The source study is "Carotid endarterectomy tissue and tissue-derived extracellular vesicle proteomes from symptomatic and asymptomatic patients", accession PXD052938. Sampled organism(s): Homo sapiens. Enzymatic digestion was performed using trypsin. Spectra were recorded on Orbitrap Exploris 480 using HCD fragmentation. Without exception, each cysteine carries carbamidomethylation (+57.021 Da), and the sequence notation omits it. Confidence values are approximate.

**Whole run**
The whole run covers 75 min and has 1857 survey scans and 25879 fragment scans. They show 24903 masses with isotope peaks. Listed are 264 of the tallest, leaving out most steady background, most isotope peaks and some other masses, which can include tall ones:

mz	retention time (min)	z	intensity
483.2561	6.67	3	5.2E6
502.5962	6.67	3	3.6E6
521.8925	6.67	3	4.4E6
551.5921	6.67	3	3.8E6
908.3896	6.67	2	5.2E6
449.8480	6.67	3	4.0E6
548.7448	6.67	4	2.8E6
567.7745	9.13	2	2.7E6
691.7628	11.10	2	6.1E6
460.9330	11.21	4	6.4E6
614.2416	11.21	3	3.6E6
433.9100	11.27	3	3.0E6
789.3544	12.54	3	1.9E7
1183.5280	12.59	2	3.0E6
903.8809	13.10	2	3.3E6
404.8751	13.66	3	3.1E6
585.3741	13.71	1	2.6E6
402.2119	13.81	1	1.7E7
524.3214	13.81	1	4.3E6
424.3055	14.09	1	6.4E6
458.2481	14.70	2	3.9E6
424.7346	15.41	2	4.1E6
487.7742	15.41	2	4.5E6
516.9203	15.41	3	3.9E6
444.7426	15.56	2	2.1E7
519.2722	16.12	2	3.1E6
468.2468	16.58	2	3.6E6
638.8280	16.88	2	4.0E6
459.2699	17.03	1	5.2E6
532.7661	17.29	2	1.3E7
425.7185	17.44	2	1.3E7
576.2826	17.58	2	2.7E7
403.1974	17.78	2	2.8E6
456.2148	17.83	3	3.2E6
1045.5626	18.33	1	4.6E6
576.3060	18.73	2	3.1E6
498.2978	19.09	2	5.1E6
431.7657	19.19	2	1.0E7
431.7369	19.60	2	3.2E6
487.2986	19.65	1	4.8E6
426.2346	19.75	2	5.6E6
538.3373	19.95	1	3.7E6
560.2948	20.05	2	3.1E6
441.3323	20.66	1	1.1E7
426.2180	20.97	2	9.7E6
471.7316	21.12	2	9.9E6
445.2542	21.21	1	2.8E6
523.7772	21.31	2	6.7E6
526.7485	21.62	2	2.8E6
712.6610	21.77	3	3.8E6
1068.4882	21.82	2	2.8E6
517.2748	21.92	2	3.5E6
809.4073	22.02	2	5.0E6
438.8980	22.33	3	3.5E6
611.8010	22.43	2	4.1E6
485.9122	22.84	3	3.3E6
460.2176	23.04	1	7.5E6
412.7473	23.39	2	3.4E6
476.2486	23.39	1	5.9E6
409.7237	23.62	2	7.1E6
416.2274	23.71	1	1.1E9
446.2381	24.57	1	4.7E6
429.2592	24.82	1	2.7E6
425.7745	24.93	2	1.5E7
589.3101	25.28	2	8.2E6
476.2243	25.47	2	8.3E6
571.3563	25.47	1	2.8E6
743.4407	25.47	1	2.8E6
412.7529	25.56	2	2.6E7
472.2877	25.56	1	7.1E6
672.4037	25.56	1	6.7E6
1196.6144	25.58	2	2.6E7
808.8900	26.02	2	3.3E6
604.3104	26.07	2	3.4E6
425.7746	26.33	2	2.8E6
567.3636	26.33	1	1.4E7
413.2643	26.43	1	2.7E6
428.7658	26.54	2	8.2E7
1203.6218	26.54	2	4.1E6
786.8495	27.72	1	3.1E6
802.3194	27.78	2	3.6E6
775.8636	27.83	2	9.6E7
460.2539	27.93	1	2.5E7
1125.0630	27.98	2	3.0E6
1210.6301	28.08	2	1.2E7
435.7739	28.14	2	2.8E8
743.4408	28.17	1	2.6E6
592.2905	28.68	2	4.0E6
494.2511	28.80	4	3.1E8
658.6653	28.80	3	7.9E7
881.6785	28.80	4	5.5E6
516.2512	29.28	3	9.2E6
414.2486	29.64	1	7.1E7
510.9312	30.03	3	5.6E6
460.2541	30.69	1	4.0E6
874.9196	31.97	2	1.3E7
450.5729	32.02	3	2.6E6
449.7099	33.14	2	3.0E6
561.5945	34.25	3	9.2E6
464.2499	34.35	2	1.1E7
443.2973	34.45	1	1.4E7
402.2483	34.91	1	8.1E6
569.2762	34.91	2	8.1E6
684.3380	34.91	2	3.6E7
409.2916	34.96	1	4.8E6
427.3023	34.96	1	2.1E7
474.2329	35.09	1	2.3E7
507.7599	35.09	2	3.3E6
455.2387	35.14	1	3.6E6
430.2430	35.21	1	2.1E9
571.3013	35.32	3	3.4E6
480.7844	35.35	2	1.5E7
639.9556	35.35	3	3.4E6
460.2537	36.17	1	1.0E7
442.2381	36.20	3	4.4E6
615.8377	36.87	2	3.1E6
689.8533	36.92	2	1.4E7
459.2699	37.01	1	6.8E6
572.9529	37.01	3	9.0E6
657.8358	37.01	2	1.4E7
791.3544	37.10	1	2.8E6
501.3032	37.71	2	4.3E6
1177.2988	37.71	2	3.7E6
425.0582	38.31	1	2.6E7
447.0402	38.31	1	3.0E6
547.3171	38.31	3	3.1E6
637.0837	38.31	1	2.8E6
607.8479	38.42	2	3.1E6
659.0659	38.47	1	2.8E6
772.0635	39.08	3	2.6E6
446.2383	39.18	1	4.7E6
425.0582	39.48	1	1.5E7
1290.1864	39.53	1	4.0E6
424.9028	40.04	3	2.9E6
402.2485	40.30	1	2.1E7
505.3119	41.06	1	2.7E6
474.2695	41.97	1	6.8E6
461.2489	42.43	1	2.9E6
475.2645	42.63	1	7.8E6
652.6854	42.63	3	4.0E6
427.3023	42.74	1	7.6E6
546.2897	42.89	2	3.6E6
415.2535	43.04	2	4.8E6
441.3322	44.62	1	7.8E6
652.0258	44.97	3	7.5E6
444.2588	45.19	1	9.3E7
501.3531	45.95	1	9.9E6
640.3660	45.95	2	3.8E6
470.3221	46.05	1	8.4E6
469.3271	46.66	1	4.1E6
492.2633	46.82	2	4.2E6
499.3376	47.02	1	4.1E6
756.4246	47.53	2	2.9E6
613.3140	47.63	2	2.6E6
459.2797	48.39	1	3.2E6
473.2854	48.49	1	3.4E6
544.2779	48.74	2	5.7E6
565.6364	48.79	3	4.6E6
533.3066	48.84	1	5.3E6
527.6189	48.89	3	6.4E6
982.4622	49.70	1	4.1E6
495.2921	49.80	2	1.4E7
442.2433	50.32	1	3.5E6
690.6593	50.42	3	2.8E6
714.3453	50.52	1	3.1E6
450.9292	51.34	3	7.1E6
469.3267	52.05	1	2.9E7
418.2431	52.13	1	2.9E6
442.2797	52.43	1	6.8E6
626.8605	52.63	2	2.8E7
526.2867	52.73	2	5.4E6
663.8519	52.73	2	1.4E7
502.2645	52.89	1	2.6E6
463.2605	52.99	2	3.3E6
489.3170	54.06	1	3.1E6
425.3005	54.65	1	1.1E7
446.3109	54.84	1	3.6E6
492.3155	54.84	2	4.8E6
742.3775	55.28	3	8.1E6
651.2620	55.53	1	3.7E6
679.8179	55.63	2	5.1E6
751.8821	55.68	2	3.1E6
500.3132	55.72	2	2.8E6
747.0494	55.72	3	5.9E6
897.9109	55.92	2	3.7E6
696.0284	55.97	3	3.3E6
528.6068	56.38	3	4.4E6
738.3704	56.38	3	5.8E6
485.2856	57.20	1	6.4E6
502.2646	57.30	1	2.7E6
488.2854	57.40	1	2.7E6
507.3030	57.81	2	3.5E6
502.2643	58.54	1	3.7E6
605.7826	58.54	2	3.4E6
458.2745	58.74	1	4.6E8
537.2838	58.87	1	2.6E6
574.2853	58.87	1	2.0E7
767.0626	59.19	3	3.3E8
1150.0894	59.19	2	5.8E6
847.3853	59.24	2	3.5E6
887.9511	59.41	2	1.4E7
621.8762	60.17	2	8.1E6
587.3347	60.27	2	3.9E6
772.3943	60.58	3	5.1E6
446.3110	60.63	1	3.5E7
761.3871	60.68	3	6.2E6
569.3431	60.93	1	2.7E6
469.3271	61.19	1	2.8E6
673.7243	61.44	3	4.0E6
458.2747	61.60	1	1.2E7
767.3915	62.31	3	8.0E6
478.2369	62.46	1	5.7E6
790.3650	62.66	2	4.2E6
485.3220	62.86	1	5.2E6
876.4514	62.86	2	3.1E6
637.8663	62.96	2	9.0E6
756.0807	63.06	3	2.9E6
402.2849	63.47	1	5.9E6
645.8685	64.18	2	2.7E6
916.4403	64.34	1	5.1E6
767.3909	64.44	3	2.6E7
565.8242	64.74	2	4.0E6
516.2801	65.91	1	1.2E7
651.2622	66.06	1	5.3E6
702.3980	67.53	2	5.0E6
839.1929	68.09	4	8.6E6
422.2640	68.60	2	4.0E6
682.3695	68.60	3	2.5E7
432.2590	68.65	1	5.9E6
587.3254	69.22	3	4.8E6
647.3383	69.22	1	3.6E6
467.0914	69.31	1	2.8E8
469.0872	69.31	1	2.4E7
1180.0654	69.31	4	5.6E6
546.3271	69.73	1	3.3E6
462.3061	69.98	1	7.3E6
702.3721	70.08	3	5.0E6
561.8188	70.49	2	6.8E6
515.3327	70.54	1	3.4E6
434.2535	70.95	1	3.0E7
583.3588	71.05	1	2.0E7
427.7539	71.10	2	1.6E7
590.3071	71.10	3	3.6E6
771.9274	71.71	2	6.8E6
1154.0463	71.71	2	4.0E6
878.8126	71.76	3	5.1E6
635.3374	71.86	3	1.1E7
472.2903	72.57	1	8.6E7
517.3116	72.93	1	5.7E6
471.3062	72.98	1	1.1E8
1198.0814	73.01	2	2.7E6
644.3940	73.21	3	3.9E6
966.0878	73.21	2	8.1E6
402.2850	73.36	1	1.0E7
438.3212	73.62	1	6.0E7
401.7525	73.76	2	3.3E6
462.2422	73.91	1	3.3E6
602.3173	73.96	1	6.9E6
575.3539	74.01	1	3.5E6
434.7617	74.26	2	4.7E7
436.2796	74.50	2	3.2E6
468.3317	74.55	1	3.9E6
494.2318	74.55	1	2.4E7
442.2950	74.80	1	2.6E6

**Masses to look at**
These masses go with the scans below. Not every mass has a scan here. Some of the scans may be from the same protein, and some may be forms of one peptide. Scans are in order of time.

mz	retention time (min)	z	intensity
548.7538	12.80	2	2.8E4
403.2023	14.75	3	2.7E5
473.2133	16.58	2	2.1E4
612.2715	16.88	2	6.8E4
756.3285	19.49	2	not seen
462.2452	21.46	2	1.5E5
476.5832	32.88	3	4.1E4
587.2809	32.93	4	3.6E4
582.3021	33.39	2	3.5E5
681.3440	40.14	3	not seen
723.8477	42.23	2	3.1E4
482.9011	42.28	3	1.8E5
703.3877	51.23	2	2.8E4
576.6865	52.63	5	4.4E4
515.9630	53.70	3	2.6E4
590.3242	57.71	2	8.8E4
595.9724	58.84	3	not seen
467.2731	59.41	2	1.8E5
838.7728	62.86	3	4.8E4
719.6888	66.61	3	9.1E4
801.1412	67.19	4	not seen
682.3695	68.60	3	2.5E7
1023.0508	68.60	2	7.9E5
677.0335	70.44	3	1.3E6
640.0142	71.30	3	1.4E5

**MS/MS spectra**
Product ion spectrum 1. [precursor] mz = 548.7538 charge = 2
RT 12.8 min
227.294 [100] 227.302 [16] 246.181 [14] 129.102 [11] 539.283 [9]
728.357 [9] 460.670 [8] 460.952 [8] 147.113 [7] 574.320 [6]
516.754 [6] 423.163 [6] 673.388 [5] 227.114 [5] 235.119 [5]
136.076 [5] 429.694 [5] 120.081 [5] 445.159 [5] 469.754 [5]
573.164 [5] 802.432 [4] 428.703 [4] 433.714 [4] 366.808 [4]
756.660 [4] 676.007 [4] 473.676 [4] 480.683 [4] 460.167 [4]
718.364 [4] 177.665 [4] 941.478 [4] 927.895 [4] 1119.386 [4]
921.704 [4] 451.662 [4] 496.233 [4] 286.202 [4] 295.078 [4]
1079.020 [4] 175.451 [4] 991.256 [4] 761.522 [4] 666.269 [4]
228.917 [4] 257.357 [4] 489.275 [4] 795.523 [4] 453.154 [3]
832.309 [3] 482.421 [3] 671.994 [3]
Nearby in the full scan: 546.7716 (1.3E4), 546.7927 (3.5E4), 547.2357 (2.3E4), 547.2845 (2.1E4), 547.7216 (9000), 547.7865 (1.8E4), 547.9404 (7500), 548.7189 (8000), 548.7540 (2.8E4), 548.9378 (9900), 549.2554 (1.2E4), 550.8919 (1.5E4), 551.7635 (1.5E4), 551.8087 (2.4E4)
Possible sequences: {"M[Oxidation]M[Oxidation]EVAAADVK": "90%"}
Annotation: 246.181: y2, 129.102: y1-H2O, 147.113: y1, 574.320: y6, 516.754: precursor-CH4SO++, 673.388: y7, 802.432: y8, 295.078: b2

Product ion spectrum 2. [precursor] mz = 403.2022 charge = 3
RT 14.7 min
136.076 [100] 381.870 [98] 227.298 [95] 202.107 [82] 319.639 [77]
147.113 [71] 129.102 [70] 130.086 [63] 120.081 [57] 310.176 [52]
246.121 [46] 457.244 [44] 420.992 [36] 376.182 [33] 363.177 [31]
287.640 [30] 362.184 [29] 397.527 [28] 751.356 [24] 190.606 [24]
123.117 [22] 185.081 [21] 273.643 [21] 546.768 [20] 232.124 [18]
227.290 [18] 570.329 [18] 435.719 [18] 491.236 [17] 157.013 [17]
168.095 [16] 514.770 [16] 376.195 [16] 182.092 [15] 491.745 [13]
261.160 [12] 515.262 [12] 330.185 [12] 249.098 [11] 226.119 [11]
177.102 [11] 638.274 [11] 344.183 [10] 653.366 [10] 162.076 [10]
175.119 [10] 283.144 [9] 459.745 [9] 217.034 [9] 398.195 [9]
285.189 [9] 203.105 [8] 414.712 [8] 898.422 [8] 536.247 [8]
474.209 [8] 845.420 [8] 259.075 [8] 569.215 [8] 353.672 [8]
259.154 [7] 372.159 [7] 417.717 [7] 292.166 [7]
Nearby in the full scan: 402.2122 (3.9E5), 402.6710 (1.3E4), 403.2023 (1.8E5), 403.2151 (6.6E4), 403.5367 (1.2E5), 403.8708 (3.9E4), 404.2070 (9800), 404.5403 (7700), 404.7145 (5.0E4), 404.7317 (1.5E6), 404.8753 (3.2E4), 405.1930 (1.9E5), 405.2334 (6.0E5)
Possible sequences: {"PQHQM[Oxidation]LFYK": "99%"}
Annotation: 136.076: Imm-Y, 381.870: precursor-CH4SO+++, 319.639: b5++, 147.113: y1, 129.102: y1-H2O, 130.086: y1-NH3, 120.081: Imm-F, 310.176: y2, 246.121: b4++, 457.244: y3, 376.182: b6++, 363.177: b3, 397.527: precursor-NH3+++, 751.356: b6, 570.329: y4, 491.236: b4, 182.092: b3++, 491.745: y7++, 261.160: internal LF, 226.119: b2, 638.274: b5, 653.366: y5-CH4SO, 459.745: y7-CH4SO++, 898.422: b7, 474.209: b4-NH3, 845.420: y6, 292.166: y2-H2O

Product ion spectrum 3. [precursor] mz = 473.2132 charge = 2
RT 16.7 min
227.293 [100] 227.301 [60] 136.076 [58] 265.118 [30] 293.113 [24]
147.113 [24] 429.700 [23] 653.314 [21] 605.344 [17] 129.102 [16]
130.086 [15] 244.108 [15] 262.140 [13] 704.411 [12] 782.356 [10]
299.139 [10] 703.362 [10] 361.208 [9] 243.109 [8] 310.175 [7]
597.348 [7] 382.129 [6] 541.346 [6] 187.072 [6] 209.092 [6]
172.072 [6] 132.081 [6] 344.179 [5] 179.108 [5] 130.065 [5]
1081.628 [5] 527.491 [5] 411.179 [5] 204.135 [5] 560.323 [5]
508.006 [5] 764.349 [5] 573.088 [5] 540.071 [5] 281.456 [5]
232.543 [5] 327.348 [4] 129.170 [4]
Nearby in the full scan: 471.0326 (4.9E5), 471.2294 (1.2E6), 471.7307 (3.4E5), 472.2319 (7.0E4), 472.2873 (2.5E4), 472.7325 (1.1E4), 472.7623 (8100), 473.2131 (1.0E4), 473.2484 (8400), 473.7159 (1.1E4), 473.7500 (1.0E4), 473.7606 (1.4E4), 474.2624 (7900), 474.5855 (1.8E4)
Possible sequences: {"YEYEVDK": "99%"}
Annotation: 136.076: Imm-Y, 265.118: a2, 293.113: b2, 147.113: y1, 653.314: y5, 129.102: y1-H2O, 130.086: y1-NH3, 262.140: y2, 782.356: y6, 361.208: y3, 344.179: y3-NH3, 764.349: y6-H2O

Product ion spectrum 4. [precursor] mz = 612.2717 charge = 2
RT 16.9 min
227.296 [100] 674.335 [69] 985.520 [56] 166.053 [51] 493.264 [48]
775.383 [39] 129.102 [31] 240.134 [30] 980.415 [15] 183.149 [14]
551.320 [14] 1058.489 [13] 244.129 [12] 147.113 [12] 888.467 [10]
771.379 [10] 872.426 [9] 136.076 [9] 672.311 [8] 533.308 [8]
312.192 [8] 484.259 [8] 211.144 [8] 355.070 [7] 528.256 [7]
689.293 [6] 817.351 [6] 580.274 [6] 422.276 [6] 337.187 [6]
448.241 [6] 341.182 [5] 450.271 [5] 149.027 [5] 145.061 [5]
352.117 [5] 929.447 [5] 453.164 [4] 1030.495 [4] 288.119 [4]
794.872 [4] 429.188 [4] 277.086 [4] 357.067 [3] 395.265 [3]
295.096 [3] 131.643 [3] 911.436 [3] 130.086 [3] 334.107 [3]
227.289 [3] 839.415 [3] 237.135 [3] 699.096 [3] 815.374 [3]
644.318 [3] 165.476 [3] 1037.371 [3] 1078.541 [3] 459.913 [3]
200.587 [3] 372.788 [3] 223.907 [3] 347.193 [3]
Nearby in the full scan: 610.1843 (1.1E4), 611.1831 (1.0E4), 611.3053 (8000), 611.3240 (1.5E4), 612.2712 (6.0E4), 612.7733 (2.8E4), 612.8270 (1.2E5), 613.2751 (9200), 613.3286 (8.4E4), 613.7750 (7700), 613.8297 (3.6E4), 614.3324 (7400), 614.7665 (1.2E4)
Possible sequences: {"SGVYQHVTGEM[Oxidation]": "99%"}
Annotation: 166.053: y1, 980.415: y8, 1058.489: b10, 244.129: b3, 771.379: b7, 872.426: b8, 136.076: Imm-Y, 672.311: b6, 528.256: internal VYQH, 689.293: y6, 817.351: y7, 580.274: precursor-CH4SO++, 145.061: b2, 352.117: y3, 929.447: b9, 453.164: y4, 1030.495: a10, 288.119: y3-CH4SO, 429.188: internal YQH, 277.086: y2-H2O, 295.096: y2, 911.436: b9-H2O, 334.107: y3-H2O, 644.318: a6

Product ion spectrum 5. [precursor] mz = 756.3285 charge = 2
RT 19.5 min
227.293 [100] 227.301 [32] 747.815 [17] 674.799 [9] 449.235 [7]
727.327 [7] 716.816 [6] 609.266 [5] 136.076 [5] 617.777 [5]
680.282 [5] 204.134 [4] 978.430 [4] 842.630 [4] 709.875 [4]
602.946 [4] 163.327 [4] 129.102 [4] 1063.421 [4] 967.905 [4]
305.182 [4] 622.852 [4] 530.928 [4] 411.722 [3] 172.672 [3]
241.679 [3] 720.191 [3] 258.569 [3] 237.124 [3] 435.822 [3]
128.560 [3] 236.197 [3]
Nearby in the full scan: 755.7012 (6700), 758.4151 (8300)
Possible sequences: {"YNQQNHYDGSTGK": "99%"}
Annotation: 747.815: precursor-NH3++, 674.799: y12++, 449.235: y5, 727.327: y7, 609.266: y11-NH3++, 136.076: Imm-Y, 617.777: y11++, 204.134: y2, 978.430: y9, 129.102: y1-H2O, 1063.421: b8, 305.182: y3

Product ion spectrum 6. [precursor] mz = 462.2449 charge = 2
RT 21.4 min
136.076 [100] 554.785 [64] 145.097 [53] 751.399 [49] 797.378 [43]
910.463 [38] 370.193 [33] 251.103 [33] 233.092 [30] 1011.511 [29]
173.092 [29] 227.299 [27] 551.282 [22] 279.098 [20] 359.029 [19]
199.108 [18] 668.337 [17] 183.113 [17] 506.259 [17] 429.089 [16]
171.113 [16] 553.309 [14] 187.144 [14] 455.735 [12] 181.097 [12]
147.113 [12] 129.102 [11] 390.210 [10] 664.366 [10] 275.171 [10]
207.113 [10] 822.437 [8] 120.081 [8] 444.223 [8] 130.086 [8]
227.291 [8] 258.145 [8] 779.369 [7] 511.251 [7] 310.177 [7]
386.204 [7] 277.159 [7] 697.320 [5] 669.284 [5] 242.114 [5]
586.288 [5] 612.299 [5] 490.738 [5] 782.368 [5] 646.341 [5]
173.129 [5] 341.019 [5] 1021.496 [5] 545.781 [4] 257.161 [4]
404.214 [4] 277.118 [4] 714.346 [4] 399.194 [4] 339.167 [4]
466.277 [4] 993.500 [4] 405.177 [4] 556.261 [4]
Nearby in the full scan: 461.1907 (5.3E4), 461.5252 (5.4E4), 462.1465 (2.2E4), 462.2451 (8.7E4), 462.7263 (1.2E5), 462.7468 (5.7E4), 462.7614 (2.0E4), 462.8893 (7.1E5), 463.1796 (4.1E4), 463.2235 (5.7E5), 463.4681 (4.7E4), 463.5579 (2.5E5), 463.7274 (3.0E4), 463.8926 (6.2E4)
Possible sequences: {"TASLFEQK": "99%"}
Annotation: 145.097: a2, 751.399: y6, 173.092: b2, 551.282: y4, 147.113: y1, 129.102: y1-H2O, 664.366: y5, 275.171: y2, 822.437: y7, 120.081: Imm-F, 130.086: y1-NH3, 258.145: y2-NH3, 386.204: y3-H2O, 242.114: b3-H2O, 257.161: y2-H2O, 404.214: y3, 405.177: internal FEQ
Further peaks fit a co-eluting peptide: YDPTIEDSYRK (3+), giving 279.098: b2, 466.277: y3, 553.309: y4, 668.337: y5, 797.378: y6, 910.463: y7, 1011.511: y8

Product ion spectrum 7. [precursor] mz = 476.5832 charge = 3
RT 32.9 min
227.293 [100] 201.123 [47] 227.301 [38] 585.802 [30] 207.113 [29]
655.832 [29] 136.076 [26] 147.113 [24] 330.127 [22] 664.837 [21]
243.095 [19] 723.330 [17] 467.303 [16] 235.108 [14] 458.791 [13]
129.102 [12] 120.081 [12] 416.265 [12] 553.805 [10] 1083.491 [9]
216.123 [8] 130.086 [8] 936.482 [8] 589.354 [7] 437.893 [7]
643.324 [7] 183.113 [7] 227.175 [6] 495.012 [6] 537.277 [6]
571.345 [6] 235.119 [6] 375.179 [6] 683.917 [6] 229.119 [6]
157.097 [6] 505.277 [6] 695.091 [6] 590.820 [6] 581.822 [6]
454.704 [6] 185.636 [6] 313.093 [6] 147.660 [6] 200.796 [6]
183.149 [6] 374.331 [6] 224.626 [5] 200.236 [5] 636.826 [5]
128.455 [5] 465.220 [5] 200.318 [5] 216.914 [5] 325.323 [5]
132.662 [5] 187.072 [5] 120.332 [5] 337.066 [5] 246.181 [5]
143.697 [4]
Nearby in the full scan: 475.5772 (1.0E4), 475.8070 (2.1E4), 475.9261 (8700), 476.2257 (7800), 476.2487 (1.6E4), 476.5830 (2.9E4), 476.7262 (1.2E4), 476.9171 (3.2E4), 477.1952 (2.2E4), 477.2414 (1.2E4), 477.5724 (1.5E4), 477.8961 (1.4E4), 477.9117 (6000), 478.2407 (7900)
Possible sequences: {"VGTPHFM[Oxidation]APEVVK": "99%"}
Annotation: 585.802: y10++, 655.832: y12-H2O++, 147.113: y1, 664.837: y12++, 129.102: a2, 120.081: Imm-F, 553.805: y10-CH4SO++, 1083.491: b10, 130.086: y1-NH3, 936.482: y8, 537.277: y9++, 571.345: y5, 157.097: b2, 505.277: y9-CH4SO++, 246.181: y2

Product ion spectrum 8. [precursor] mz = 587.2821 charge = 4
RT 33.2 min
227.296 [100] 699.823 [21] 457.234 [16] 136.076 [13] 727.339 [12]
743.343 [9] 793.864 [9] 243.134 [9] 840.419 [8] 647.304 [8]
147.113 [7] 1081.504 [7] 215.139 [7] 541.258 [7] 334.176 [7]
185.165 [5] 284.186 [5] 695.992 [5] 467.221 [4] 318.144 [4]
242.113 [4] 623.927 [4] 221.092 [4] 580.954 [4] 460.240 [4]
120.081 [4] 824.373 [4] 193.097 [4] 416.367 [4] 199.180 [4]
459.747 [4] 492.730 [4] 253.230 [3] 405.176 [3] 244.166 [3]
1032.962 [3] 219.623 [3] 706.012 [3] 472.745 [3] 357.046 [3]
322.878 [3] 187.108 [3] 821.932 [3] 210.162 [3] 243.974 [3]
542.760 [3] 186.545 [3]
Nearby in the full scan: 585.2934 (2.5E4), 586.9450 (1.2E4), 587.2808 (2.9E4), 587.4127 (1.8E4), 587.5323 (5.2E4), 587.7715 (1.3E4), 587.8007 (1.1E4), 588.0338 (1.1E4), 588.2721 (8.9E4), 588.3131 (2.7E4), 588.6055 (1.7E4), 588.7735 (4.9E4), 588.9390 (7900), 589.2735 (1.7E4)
Possible sequences: {"IESPGYLTSPGYPHSYHPSEK": "90%"}
Annotation: 699.823: y12++, 136.076: Imm-Y, 743.343: y13++, 243.134: b2, 647.304: b6, 147.113: y1, 1081.504: y9, 215.139: a2, 541.258: y9++, 334.176: internal GYL, 318.144: internal PGY, 242.113: internal SPG, 460.240: y4, 492.730: y8++, 405.176: internal SPGY

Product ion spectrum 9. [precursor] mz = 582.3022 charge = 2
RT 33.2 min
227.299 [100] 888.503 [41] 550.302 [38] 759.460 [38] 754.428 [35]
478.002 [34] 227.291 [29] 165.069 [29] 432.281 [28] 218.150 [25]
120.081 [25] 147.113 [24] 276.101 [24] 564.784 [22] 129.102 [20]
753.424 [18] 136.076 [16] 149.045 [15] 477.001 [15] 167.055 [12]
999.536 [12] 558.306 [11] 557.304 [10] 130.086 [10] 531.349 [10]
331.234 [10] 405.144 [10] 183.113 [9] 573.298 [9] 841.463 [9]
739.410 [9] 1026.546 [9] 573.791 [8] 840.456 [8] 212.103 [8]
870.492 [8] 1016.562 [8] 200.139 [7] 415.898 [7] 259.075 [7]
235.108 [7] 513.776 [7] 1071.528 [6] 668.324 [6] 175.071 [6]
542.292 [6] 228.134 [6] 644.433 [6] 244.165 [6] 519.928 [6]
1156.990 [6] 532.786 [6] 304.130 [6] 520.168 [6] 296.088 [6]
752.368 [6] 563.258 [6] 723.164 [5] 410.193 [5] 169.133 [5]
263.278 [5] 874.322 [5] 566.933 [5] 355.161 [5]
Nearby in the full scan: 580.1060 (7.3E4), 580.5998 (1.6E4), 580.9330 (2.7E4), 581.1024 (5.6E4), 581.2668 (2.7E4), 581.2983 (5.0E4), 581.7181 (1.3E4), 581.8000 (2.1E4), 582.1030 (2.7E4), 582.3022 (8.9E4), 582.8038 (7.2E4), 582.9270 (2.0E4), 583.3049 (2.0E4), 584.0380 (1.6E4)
Possible sequences: {"M[Oxidation]QEDLVTLAK": "99%"}
Annotation: 888.503: y8, 550.302: precursor-CH4SO++, 759.460: y7, 432.281: y4, 218.150: y2, 147.113: y1, 276.101: b2, 129.102: y1-H2O, 999.536: y9-NH3, 130.086: y1-NH3, 531.349: y5, 331.234: y3, 405.144: b3, 573.298: precursor-H2O++, 573.791: precursor-NH3++, 212.103: b2-CH4SO, 870.492: y8-H2O, 1016.562: y9, 200.139: y2-H2O, 259.075: b2-NH3, 668.324: b6-CH4SO, 644.433: y6, 520.168: b4

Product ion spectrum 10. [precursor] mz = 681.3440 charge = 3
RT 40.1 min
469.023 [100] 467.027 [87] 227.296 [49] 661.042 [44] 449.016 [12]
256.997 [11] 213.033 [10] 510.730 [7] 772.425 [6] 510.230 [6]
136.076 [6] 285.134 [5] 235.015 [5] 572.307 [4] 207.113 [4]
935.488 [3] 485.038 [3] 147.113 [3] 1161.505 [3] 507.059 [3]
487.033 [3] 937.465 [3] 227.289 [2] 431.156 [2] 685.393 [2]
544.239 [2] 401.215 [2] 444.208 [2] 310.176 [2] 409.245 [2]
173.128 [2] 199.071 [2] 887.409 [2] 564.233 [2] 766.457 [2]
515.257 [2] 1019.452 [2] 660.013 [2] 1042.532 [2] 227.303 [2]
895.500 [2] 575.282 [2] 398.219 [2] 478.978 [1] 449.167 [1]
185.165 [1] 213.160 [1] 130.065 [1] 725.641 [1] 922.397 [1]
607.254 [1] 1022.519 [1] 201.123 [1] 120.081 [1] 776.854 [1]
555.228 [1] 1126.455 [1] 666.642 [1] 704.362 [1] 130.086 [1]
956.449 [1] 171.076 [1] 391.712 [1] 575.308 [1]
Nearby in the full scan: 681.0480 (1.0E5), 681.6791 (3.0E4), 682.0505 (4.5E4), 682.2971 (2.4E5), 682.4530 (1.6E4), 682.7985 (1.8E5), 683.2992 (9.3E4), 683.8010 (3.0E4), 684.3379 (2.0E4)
Possible sequences: {"FHISPTGM[Oxidation]IM[Oxidation]EGAQLHIK": "90%"}
Annotation: 285.134: b2, 147.113: y1, 444.208: b8++, 887.409: b8, 766.457: y7, 660.013: precursor-CH4SO+++, 1042.532: y9, 895.500: y8, 398.219: b3, 120.081: Imm-F, 130.086: y1-NH3

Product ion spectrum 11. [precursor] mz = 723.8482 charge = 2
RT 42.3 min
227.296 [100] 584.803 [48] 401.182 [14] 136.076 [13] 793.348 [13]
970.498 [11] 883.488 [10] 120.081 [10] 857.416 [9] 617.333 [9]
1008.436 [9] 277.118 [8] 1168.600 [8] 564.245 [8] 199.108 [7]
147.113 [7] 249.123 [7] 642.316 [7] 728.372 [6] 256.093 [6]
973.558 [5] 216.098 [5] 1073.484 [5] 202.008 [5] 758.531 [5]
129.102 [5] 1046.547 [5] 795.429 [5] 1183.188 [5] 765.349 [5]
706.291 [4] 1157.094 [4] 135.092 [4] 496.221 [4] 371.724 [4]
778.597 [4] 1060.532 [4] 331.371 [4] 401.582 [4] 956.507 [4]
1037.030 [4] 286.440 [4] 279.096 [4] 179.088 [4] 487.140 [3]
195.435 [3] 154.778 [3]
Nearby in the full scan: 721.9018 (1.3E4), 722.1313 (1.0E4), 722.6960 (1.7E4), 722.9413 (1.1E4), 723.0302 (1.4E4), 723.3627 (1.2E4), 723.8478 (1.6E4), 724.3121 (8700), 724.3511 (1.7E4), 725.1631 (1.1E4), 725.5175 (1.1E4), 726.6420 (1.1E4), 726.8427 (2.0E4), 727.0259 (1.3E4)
Possible sequences: {"YDPTIEDFYRK": "99%"}
Annotation: 584.803: y9++, 136.076: Imm-Y, 970.498: y7, 120.081: Imm-F, 857.416: y6, 1168.600: y9, 147.113: y1, 642.316: y10++, 728.372: y5, 129.102: y1-H2O, 279.096: b2

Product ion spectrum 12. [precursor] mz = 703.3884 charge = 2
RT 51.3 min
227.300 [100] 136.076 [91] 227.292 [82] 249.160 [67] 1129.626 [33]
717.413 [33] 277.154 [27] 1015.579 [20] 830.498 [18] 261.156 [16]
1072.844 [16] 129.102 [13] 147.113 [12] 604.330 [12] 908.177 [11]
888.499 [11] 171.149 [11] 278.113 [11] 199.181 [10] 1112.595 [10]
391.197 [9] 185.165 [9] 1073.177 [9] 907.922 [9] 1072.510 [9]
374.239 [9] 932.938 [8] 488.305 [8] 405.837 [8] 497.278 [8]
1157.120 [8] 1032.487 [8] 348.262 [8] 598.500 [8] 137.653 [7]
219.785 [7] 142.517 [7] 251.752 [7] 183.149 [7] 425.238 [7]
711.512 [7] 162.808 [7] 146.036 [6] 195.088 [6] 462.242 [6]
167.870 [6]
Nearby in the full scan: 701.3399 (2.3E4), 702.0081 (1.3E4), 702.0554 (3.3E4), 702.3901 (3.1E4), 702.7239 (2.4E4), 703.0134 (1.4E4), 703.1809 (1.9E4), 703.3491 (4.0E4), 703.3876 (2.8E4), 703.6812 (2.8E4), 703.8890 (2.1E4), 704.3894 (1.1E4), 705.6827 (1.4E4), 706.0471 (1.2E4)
Possible sequences: {"LYNGQILETIGGK": "99%"}
Annotation: 136.076: Imm-Y, 249.160: a2, 1129.626: y11, 717.413: y7, 277.154: b2, 1015.579: y10, 830.498: y8, 261.156: y3, 129.102: y1-H2O, 147.113: y1, 604.330: y6, 278.113: internal YN, 1112.595: y11-NH3, 391.197: b3, 374.239: y4

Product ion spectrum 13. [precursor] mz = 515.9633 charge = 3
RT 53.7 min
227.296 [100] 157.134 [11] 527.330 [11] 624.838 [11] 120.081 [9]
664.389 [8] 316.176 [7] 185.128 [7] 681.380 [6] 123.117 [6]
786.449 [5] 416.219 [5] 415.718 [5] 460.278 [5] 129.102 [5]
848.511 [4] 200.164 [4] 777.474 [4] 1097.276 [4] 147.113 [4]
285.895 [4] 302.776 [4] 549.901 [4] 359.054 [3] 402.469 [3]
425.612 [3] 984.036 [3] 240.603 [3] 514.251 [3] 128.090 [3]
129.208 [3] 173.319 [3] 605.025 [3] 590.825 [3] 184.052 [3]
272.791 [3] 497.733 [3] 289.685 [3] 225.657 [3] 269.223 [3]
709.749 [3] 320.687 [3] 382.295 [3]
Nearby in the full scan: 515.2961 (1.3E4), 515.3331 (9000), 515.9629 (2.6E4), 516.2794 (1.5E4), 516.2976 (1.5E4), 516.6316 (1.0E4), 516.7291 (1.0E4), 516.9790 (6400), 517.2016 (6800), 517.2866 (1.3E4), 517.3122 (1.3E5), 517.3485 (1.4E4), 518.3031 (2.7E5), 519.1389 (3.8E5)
Possible sequences: {"LALDDVAALHGPVVR": "99%"}
Annotation: 157.134: a2, 527.330: y5, 624.838: y12++, 664.389: y6, 185.128: b2, 681.380: y13++, 460.278: y9++, 848.511: y8, 777.474: y7

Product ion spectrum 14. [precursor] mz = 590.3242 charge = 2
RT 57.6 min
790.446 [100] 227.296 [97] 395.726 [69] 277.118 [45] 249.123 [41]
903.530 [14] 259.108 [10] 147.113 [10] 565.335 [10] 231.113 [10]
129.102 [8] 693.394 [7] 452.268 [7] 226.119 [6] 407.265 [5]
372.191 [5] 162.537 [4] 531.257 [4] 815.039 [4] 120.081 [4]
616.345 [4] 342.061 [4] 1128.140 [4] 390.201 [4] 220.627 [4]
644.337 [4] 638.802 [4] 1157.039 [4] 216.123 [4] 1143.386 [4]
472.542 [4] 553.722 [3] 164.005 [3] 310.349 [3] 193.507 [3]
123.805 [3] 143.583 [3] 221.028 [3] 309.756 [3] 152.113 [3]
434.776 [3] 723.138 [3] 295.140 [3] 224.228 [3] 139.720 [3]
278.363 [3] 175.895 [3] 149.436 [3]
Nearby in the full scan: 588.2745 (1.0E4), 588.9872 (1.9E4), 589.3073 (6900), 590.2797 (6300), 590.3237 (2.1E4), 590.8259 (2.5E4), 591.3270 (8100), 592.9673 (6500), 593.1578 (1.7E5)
Possible sequences: {"EFLPQSAFLK": "99%"}
Annotation: 790.446: y7, 395.726: y7++, 277.118: b2, 249.123: a2, 903.530: y8, 259.108: b2-H2O, 147.113: y1, 565.335: y5, 129.102: y1-H2O, 693.394: y6, 452.268: y8++, 226.119: internal PQ, 407.265: y3, 372.191: b3-H2O, 531.257: internal PQSAF, 120.081: Imm-F, 390.201: b3, 644.337: internal PQSAFL

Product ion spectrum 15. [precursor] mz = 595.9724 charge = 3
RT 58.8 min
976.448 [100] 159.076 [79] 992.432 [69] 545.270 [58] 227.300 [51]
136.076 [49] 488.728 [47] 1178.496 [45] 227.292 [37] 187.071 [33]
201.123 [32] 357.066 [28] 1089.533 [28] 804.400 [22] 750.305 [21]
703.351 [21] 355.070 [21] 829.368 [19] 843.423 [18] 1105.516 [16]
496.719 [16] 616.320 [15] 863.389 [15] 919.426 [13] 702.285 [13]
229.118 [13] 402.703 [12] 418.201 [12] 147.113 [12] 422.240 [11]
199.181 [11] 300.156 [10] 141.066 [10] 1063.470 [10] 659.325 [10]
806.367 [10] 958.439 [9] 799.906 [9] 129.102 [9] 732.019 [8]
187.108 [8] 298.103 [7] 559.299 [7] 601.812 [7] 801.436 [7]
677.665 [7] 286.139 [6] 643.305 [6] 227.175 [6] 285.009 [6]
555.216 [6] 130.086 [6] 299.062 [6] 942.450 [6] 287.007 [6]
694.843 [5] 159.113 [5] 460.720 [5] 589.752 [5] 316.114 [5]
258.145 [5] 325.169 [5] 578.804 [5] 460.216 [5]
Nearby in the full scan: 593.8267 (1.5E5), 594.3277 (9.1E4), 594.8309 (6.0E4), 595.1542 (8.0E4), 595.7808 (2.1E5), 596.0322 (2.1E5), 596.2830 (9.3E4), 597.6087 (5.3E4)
Possible sequences: {"VSETTKSADRVTYAEK picked at isotope +1": "30%", "something else": "70%"}
Annotation: 136.076: Imm-Y, 804.400: b8, 843.423: y15++, 919.426: b9, 402.703: b8++, 147.113: y1, 799.906: y14++, 129.102: y1-H2O, 187.108: b2, 130.086: y1-NH3, 159.113: a2, 460.720: b9++ 13C, 258.145: y2-H2O, 578.804: b11-H2O++, 460.216: b9++

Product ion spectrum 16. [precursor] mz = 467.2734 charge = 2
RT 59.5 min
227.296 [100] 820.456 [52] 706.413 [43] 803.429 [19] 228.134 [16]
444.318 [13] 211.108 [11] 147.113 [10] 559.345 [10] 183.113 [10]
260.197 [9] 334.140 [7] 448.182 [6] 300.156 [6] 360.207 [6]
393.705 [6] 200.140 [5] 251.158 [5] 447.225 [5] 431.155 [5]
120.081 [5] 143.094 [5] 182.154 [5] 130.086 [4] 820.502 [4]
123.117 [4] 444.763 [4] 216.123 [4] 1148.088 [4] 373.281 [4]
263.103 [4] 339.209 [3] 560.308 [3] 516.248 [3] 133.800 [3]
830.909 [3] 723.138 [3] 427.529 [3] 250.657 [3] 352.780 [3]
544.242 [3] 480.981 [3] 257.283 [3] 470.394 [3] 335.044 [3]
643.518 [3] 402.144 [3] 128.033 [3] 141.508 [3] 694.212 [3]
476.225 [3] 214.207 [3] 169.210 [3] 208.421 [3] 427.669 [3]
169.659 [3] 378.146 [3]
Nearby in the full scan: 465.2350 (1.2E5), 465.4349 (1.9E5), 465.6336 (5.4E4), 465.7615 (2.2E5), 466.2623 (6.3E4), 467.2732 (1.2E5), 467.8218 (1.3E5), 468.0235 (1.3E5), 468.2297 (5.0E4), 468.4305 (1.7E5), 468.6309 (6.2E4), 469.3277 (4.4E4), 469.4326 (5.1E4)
Possible sequences: {"INFDALLK": "99%"}
Annotation: 820.456: y7, 706.413: y6, 803.429: y7-NH3, 228.134: b2, 444.318: y4, 211.108: b2-NH3, 147.113: y1, 559.345: y5, 260.197: y2, 334.140: internal FDA, 448.182: internal NFDA, 300.156: internal DAL, 200.140: a2, 447.225: internal FDAL, 120.081: Imm-F, 130.086: y1-NH3, 373.281: y3, 263.103: internal FD, 544.242: b5-NH3

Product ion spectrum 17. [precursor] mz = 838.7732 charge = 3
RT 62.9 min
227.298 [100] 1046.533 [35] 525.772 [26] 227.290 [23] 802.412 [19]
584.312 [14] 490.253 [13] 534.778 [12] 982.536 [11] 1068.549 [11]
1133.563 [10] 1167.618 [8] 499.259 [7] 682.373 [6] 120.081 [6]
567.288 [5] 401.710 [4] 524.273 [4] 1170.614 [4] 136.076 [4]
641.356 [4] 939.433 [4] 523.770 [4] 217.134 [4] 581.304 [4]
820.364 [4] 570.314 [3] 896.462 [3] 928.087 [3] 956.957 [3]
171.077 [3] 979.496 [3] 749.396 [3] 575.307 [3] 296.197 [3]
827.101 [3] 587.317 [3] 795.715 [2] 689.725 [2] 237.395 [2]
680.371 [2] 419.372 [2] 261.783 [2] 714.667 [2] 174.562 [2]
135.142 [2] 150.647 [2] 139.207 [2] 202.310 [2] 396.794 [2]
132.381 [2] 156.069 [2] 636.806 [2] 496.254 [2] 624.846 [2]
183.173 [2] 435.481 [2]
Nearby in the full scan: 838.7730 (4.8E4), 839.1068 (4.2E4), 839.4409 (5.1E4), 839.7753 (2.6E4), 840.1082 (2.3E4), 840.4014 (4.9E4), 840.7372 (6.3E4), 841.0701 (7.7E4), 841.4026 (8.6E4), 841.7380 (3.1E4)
Possible sequences: {"LSAHATPAFTAVLTSPFPASGM[Oxidation]PVK": "70%", "LSAHATPAFTAVLTSPFPASGMP[Oxidation]VK": "10%", "LSAHATPAFTAVLTSPFP[Oxidation]ASGMPVK": "10%"}
Annotation under the best match: 1046.533: y10, 525.772: b11-H2O++, 802.412: y8, 584.312: b12++, 490.253: b10-H2O++, 534.778: b11++, 982.536: y10-CH4SO, 1068.549: b11, 1133.563: y11, 1167.618: b12, 499.259: b10++, 682.373: b14-H2O++, 120.081: Imm-F, 567.288: y11++, 401.710: y8++, 524.273: y10++ 13C, 1170.614: y12-CH4SO, 523.770: y10++, 581.304: b6, 896.462: b9, 979.496: b10-H2O, 749.396: b8, 575.307: b12-H2O++, 587.317: internal PAFTAV

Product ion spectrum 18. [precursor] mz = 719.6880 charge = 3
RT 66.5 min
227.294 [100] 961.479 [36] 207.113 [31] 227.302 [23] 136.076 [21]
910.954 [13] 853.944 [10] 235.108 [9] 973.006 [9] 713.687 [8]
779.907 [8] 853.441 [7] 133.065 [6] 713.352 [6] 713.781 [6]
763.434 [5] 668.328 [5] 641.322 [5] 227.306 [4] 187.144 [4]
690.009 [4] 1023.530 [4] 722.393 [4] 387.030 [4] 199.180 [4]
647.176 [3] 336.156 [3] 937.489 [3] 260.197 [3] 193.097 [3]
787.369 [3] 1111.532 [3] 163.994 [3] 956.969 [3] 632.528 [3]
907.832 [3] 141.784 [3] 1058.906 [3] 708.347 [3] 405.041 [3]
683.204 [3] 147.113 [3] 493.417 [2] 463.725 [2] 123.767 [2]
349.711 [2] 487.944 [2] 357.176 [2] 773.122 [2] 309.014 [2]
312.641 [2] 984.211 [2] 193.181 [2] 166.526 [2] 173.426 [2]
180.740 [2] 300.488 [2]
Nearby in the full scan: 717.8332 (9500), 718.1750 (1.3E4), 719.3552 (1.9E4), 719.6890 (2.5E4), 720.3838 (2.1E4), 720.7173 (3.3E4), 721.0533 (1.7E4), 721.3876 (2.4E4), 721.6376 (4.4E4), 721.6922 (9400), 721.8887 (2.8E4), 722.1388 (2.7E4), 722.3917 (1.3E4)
Possible sequences: {"FSSQSRDTLCSCLSPGLIK picked at isotope +1": "45%", "something else": "55%"}
Annotation: 961.479: y17++, 207.113: a2, 235.108: b2, 713.687: precursor-H2O+++ 13C, 713.352: precursor-H2O+++, 641.322: y17+++, 187.144: y3++, 260.197: y2, 147.113: y1

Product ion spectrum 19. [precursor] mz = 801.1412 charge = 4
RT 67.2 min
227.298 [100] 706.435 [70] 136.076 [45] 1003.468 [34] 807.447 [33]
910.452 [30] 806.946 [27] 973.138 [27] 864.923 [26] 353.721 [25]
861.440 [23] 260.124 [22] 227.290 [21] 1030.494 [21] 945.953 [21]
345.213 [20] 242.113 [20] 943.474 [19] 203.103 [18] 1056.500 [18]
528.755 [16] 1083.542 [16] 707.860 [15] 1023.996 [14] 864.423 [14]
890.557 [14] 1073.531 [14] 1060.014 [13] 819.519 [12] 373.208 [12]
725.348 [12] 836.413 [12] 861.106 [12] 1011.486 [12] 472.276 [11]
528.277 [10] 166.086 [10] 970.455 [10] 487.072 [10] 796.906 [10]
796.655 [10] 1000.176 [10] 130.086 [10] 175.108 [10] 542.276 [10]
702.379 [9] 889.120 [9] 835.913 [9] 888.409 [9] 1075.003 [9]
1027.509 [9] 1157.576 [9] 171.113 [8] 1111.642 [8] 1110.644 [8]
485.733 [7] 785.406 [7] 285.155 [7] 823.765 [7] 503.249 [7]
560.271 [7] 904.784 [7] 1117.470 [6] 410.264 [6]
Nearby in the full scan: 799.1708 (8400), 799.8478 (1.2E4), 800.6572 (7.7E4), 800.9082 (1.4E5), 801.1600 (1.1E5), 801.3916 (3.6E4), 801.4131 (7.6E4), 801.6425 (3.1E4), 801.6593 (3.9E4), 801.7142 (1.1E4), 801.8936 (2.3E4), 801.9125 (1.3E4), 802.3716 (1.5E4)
Possible sequences: {"LGNPTRSEDLLDYGPFRDVPAYSQDTFK": "90%"}
Annotation: 136.076: Imm-Y, 1003.468: y17++, 973.138: y25+++, 864.923: y15++ 13C, 945.953: y16++, 1056.500: y9, 528.755: y9++, 1083.542: b10, 1023.996: b18++, 864.423: y15++, 1073.531: b19++, 1060.014: y18++, 725.348: y6, 836.413: y14++ 13C, 970.455: b9, 130.086: y1-NH3, 542.276: b10++, 835.913: y14++, 888.409: y7, 1157.576: b21++, 171.113: b2, 485.733: b9++, 285.155: b3

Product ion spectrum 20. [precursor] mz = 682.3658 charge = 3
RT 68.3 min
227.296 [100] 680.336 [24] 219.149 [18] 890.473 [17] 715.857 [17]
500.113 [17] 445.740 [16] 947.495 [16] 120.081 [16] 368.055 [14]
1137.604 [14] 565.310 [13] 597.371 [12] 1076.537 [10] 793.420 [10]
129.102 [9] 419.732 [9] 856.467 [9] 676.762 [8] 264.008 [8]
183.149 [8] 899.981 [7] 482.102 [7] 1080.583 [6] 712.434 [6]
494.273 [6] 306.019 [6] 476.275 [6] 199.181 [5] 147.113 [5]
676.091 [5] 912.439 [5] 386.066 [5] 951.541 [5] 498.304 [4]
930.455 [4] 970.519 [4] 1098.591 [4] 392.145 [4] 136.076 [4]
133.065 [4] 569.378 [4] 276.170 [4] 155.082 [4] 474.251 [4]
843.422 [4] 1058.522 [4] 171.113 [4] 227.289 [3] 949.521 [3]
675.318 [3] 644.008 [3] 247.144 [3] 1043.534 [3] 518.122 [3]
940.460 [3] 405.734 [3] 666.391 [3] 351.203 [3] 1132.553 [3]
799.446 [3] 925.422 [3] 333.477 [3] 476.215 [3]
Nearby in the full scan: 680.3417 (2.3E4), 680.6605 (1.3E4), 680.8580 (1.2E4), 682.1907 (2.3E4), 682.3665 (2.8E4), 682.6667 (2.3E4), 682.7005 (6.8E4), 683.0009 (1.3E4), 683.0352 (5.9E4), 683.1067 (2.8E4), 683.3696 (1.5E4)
Possible sequences: {"LIRDVW[Oxidation]GIEGPIDAAFTR": "90%"}
Annotation: 680.336: y6, 890.473: y8, 715.857: y13-H2O++, 445.740: y8++, 947.495: y9, 120.081: Imm-F, 1137.604: b10-H2O, 565.310: y5, 597.371: b5, 1076.537: y10, 793.420: y7, 419.732: b7-H2O++, 856.467: b7, 1080.583: b9-H2O, 494.273: y4, 476.275: b8-H2O++, 199.181: a2, 951.541: b8-H2O, 498.304: b4, 1098.591: b9, 569.378: a5, 276.170: y2, 155.082: internal GP, 474.251: y9++, 1058.522: y10-H2O, 171.113: internal GI, 799.446: b6

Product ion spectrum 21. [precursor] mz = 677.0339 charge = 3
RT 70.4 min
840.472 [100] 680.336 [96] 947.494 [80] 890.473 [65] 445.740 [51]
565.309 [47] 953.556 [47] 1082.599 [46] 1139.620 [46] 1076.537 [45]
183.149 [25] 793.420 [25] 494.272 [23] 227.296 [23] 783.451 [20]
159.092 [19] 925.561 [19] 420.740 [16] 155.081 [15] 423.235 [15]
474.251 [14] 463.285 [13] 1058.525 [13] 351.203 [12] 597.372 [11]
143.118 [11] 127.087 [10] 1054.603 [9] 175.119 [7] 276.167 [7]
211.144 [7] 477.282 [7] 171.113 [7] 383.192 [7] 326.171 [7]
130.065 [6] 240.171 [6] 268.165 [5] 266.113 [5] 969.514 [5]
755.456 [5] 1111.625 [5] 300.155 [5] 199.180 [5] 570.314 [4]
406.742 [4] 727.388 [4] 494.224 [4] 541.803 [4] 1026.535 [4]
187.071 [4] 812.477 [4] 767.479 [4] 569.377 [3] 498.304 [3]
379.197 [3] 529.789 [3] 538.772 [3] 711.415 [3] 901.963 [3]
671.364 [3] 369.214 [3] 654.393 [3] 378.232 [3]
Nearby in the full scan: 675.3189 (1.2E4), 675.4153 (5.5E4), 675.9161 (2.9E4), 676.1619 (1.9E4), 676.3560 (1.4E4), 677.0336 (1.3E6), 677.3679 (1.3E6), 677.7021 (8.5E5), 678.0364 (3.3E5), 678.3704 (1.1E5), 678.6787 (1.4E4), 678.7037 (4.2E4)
Compared with scan 20, the neutral mass is about 16.00 Da lighter. Shared peaks include that scan's y5, y6, y7, y8, y8++, y9, y9++ and y10. Moved by the same mass: scan 20's b6 to 783.451, b7 to 840.472, b9 to 1082.599.
Possible sequences: {"LIRDVWGIEGPIDAAFTR": "99%"}
Annotation: 840.472: b7, 680.336: y6, 947.494: y9, 890.473: y8, 445.740: y8++, 565.309: y5, 953.556: b8, 1082.599: b9, 1139.620: b10, 1076.537: y10, 183.149: internal PI-CO, 793.420: y7, 494.272: y4, 783.451: b6, 159.092: Imm-W, 925.561: a8, 420.740: b7++, 155.081: internal GP, 423.235: y3, 474.251: y9++, 1058.525: y10-H2O, 597.372: b5, 143.118: internal GI-CO, 127.087: internal GP-CO, 1054.603: a9, 175.119: y1, 276.167: y2, 211.144: internal PI, 477.282: b8++, 171.113: internal GI, 383.192: internal GPID, 326.171: internal PID, 268.165: internal GPI, 755.456: a6, 1111.625: a10, 300.155: internal GIE, 199.180: a2, 570.314: b10++, 541.803: b9++, 187.071: internal EG, 812.477: a7, 569.377: a5, 498.304: b4, 538.772: y10++, 901.963: y16++, 671.364: precursor-NH3+++

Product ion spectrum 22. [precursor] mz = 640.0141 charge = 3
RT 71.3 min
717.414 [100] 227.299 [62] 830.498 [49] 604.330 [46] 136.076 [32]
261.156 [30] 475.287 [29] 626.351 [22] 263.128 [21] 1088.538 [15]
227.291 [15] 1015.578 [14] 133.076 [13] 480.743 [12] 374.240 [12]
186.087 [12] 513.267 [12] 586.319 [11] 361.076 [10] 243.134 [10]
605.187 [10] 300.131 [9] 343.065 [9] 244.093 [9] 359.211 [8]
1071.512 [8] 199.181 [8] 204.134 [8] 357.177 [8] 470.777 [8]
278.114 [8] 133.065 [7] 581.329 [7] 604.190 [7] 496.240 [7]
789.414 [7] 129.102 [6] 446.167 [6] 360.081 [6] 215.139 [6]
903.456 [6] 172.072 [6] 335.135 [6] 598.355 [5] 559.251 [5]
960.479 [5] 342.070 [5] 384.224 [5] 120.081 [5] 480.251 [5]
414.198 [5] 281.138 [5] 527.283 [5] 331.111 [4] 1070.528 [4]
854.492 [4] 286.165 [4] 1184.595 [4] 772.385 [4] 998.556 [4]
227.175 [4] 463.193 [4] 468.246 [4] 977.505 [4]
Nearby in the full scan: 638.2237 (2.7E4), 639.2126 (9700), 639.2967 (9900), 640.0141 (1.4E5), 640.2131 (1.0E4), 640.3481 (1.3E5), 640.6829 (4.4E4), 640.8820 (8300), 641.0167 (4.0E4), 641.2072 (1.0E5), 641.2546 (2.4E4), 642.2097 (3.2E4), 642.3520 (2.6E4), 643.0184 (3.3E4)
Relative to scan 12, this peptide measures about 512.26 Da heavier. The peaks in common include scan 12's y3, y4, y6, y7, y8 and y10. Moved by the same mass: scan 12's b2 to 789.414 (b7 here), b3 to 903.456 (b8 here).
Possible sequences: {"VGLNELYNGQILETIGGK": "99%"}
Annotation: 717.414: y7, 830.498: y8, 604.330: y6, 136.076: Imm-Y, 261.156: y3, 475.287: y5, 626.351: b6, 1088.538: b10, 1015.578: y10, 374.240: y4, 186.087: internal GQ, 513.267: b5, 586.319: y6-H2O, 243.134: internal EL, 300.131: internal NGQ, 244.093: internal NE, 359.211: y7++, 1071.512: b10-NH3, 199.181: internal IL-CO, 204.134: y2, 357.177: internal LNE, 470.777: y9-H2O++, 278.114: internal YN, 496.240: b5-NH3, 789.414: b7, 129.102: a2, 215.139: internal TI, 903.456: b8, 172.072: internal NG, 335.135: internal YNG, 598.355: a6, 960.479: b9, 384.224: b4, 414.198: internal GLNE, 1070.528: b10-H2O, 1184.595: b11-NH3, 772.385: b7-NH3, 998.556: y10-NH3, 227.175: internal IL, 463.193: internal YNGQ

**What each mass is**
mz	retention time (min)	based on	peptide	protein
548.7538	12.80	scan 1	M[Oxidation]M[Oxidation]EVAAADVK	CNDP2
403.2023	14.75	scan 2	PQHQM[Oxidation]LFYK	PECAM1
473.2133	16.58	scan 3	YEYEVDK	ERGIC2
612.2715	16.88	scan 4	SGVYQHVTGEM[Oxidation]	CTSB
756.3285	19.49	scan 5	YNQQNHYDGSTGK	ADIPOQ
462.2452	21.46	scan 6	TASLFEQK	MYOF
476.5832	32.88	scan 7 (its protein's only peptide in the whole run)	VGTPHFM[Oxidation]APEVVK	CASK (rests on one peptide)
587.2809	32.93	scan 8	IESPGYLTSPGYPHSYHPSEK	NRP1
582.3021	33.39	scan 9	M[Oxidation]QEDLVTLAK	CACNA2D1
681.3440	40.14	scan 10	FHISPTGM[Oxidation]IM[Oxidation]EGAQLHIK	PECAM1
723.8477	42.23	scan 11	YDPTIEDFYRK	RAP2A (or a close relative)
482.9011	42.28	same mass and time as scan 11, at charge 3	YDPTIEDFYRK	RAP2A (or a close relative)
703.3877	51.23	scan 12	LYNGQILETIGGK	POSTN
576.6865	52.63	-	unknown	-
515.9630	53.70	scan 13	LALDDVAALHGPVVR	IL4I1
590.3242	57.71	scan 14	EFLPQSAFLK	LIPA
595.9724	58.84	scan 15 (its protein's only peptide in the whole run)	VSETTKSADRVTYAEK picked at isotope +1 (only a guess)	AKAP11, if the peptide is right (rests on one peptide)
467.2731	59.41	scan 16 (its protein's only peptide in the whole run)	INFDALLK	TMBIM6 (rests on one peptide)
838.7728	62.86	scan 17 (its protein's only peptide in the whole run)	LSAHATPAFTAVLTSPFPASGM[Oxidation]PVK (site uncertain)	COL8A2 (rests on one peptide)
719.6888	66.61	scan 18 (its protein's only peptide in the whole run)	FSSQSRDTLCSCLSPGLIK picked at isotope +1 (only a guess)	FANCA, if the peptide is right (rests on one peptide)
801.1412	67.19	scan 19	LGNPTRSEDLLDYGPFRDVPAYSQDTFK	RPN1
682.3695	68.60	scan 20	LIRDVW[Oxidation]GIEGPIDAAFTR	VTN
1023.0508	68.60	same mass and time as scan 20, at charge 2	LIRDVW[Oxidation]GIEGPIDAAFTR	VTN
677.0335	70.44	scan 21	LIRDVWGIEGPIDAAFTR	VTN
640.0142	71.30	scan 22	VGLNELYNGQILETIGGK	POSTN

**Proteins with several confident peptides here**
- Scans 2 and 10: 2 peptides of Platelet endothelial cell adhesion molecule (PECAM1, P16284). These scans cover residues 69-77 and 238-255 of its 738 residues.
- Scans 12 and 22: 2 peptides of Periostin (POSTN, Q15063). These scans cover residues 438-455 of its 836 residues.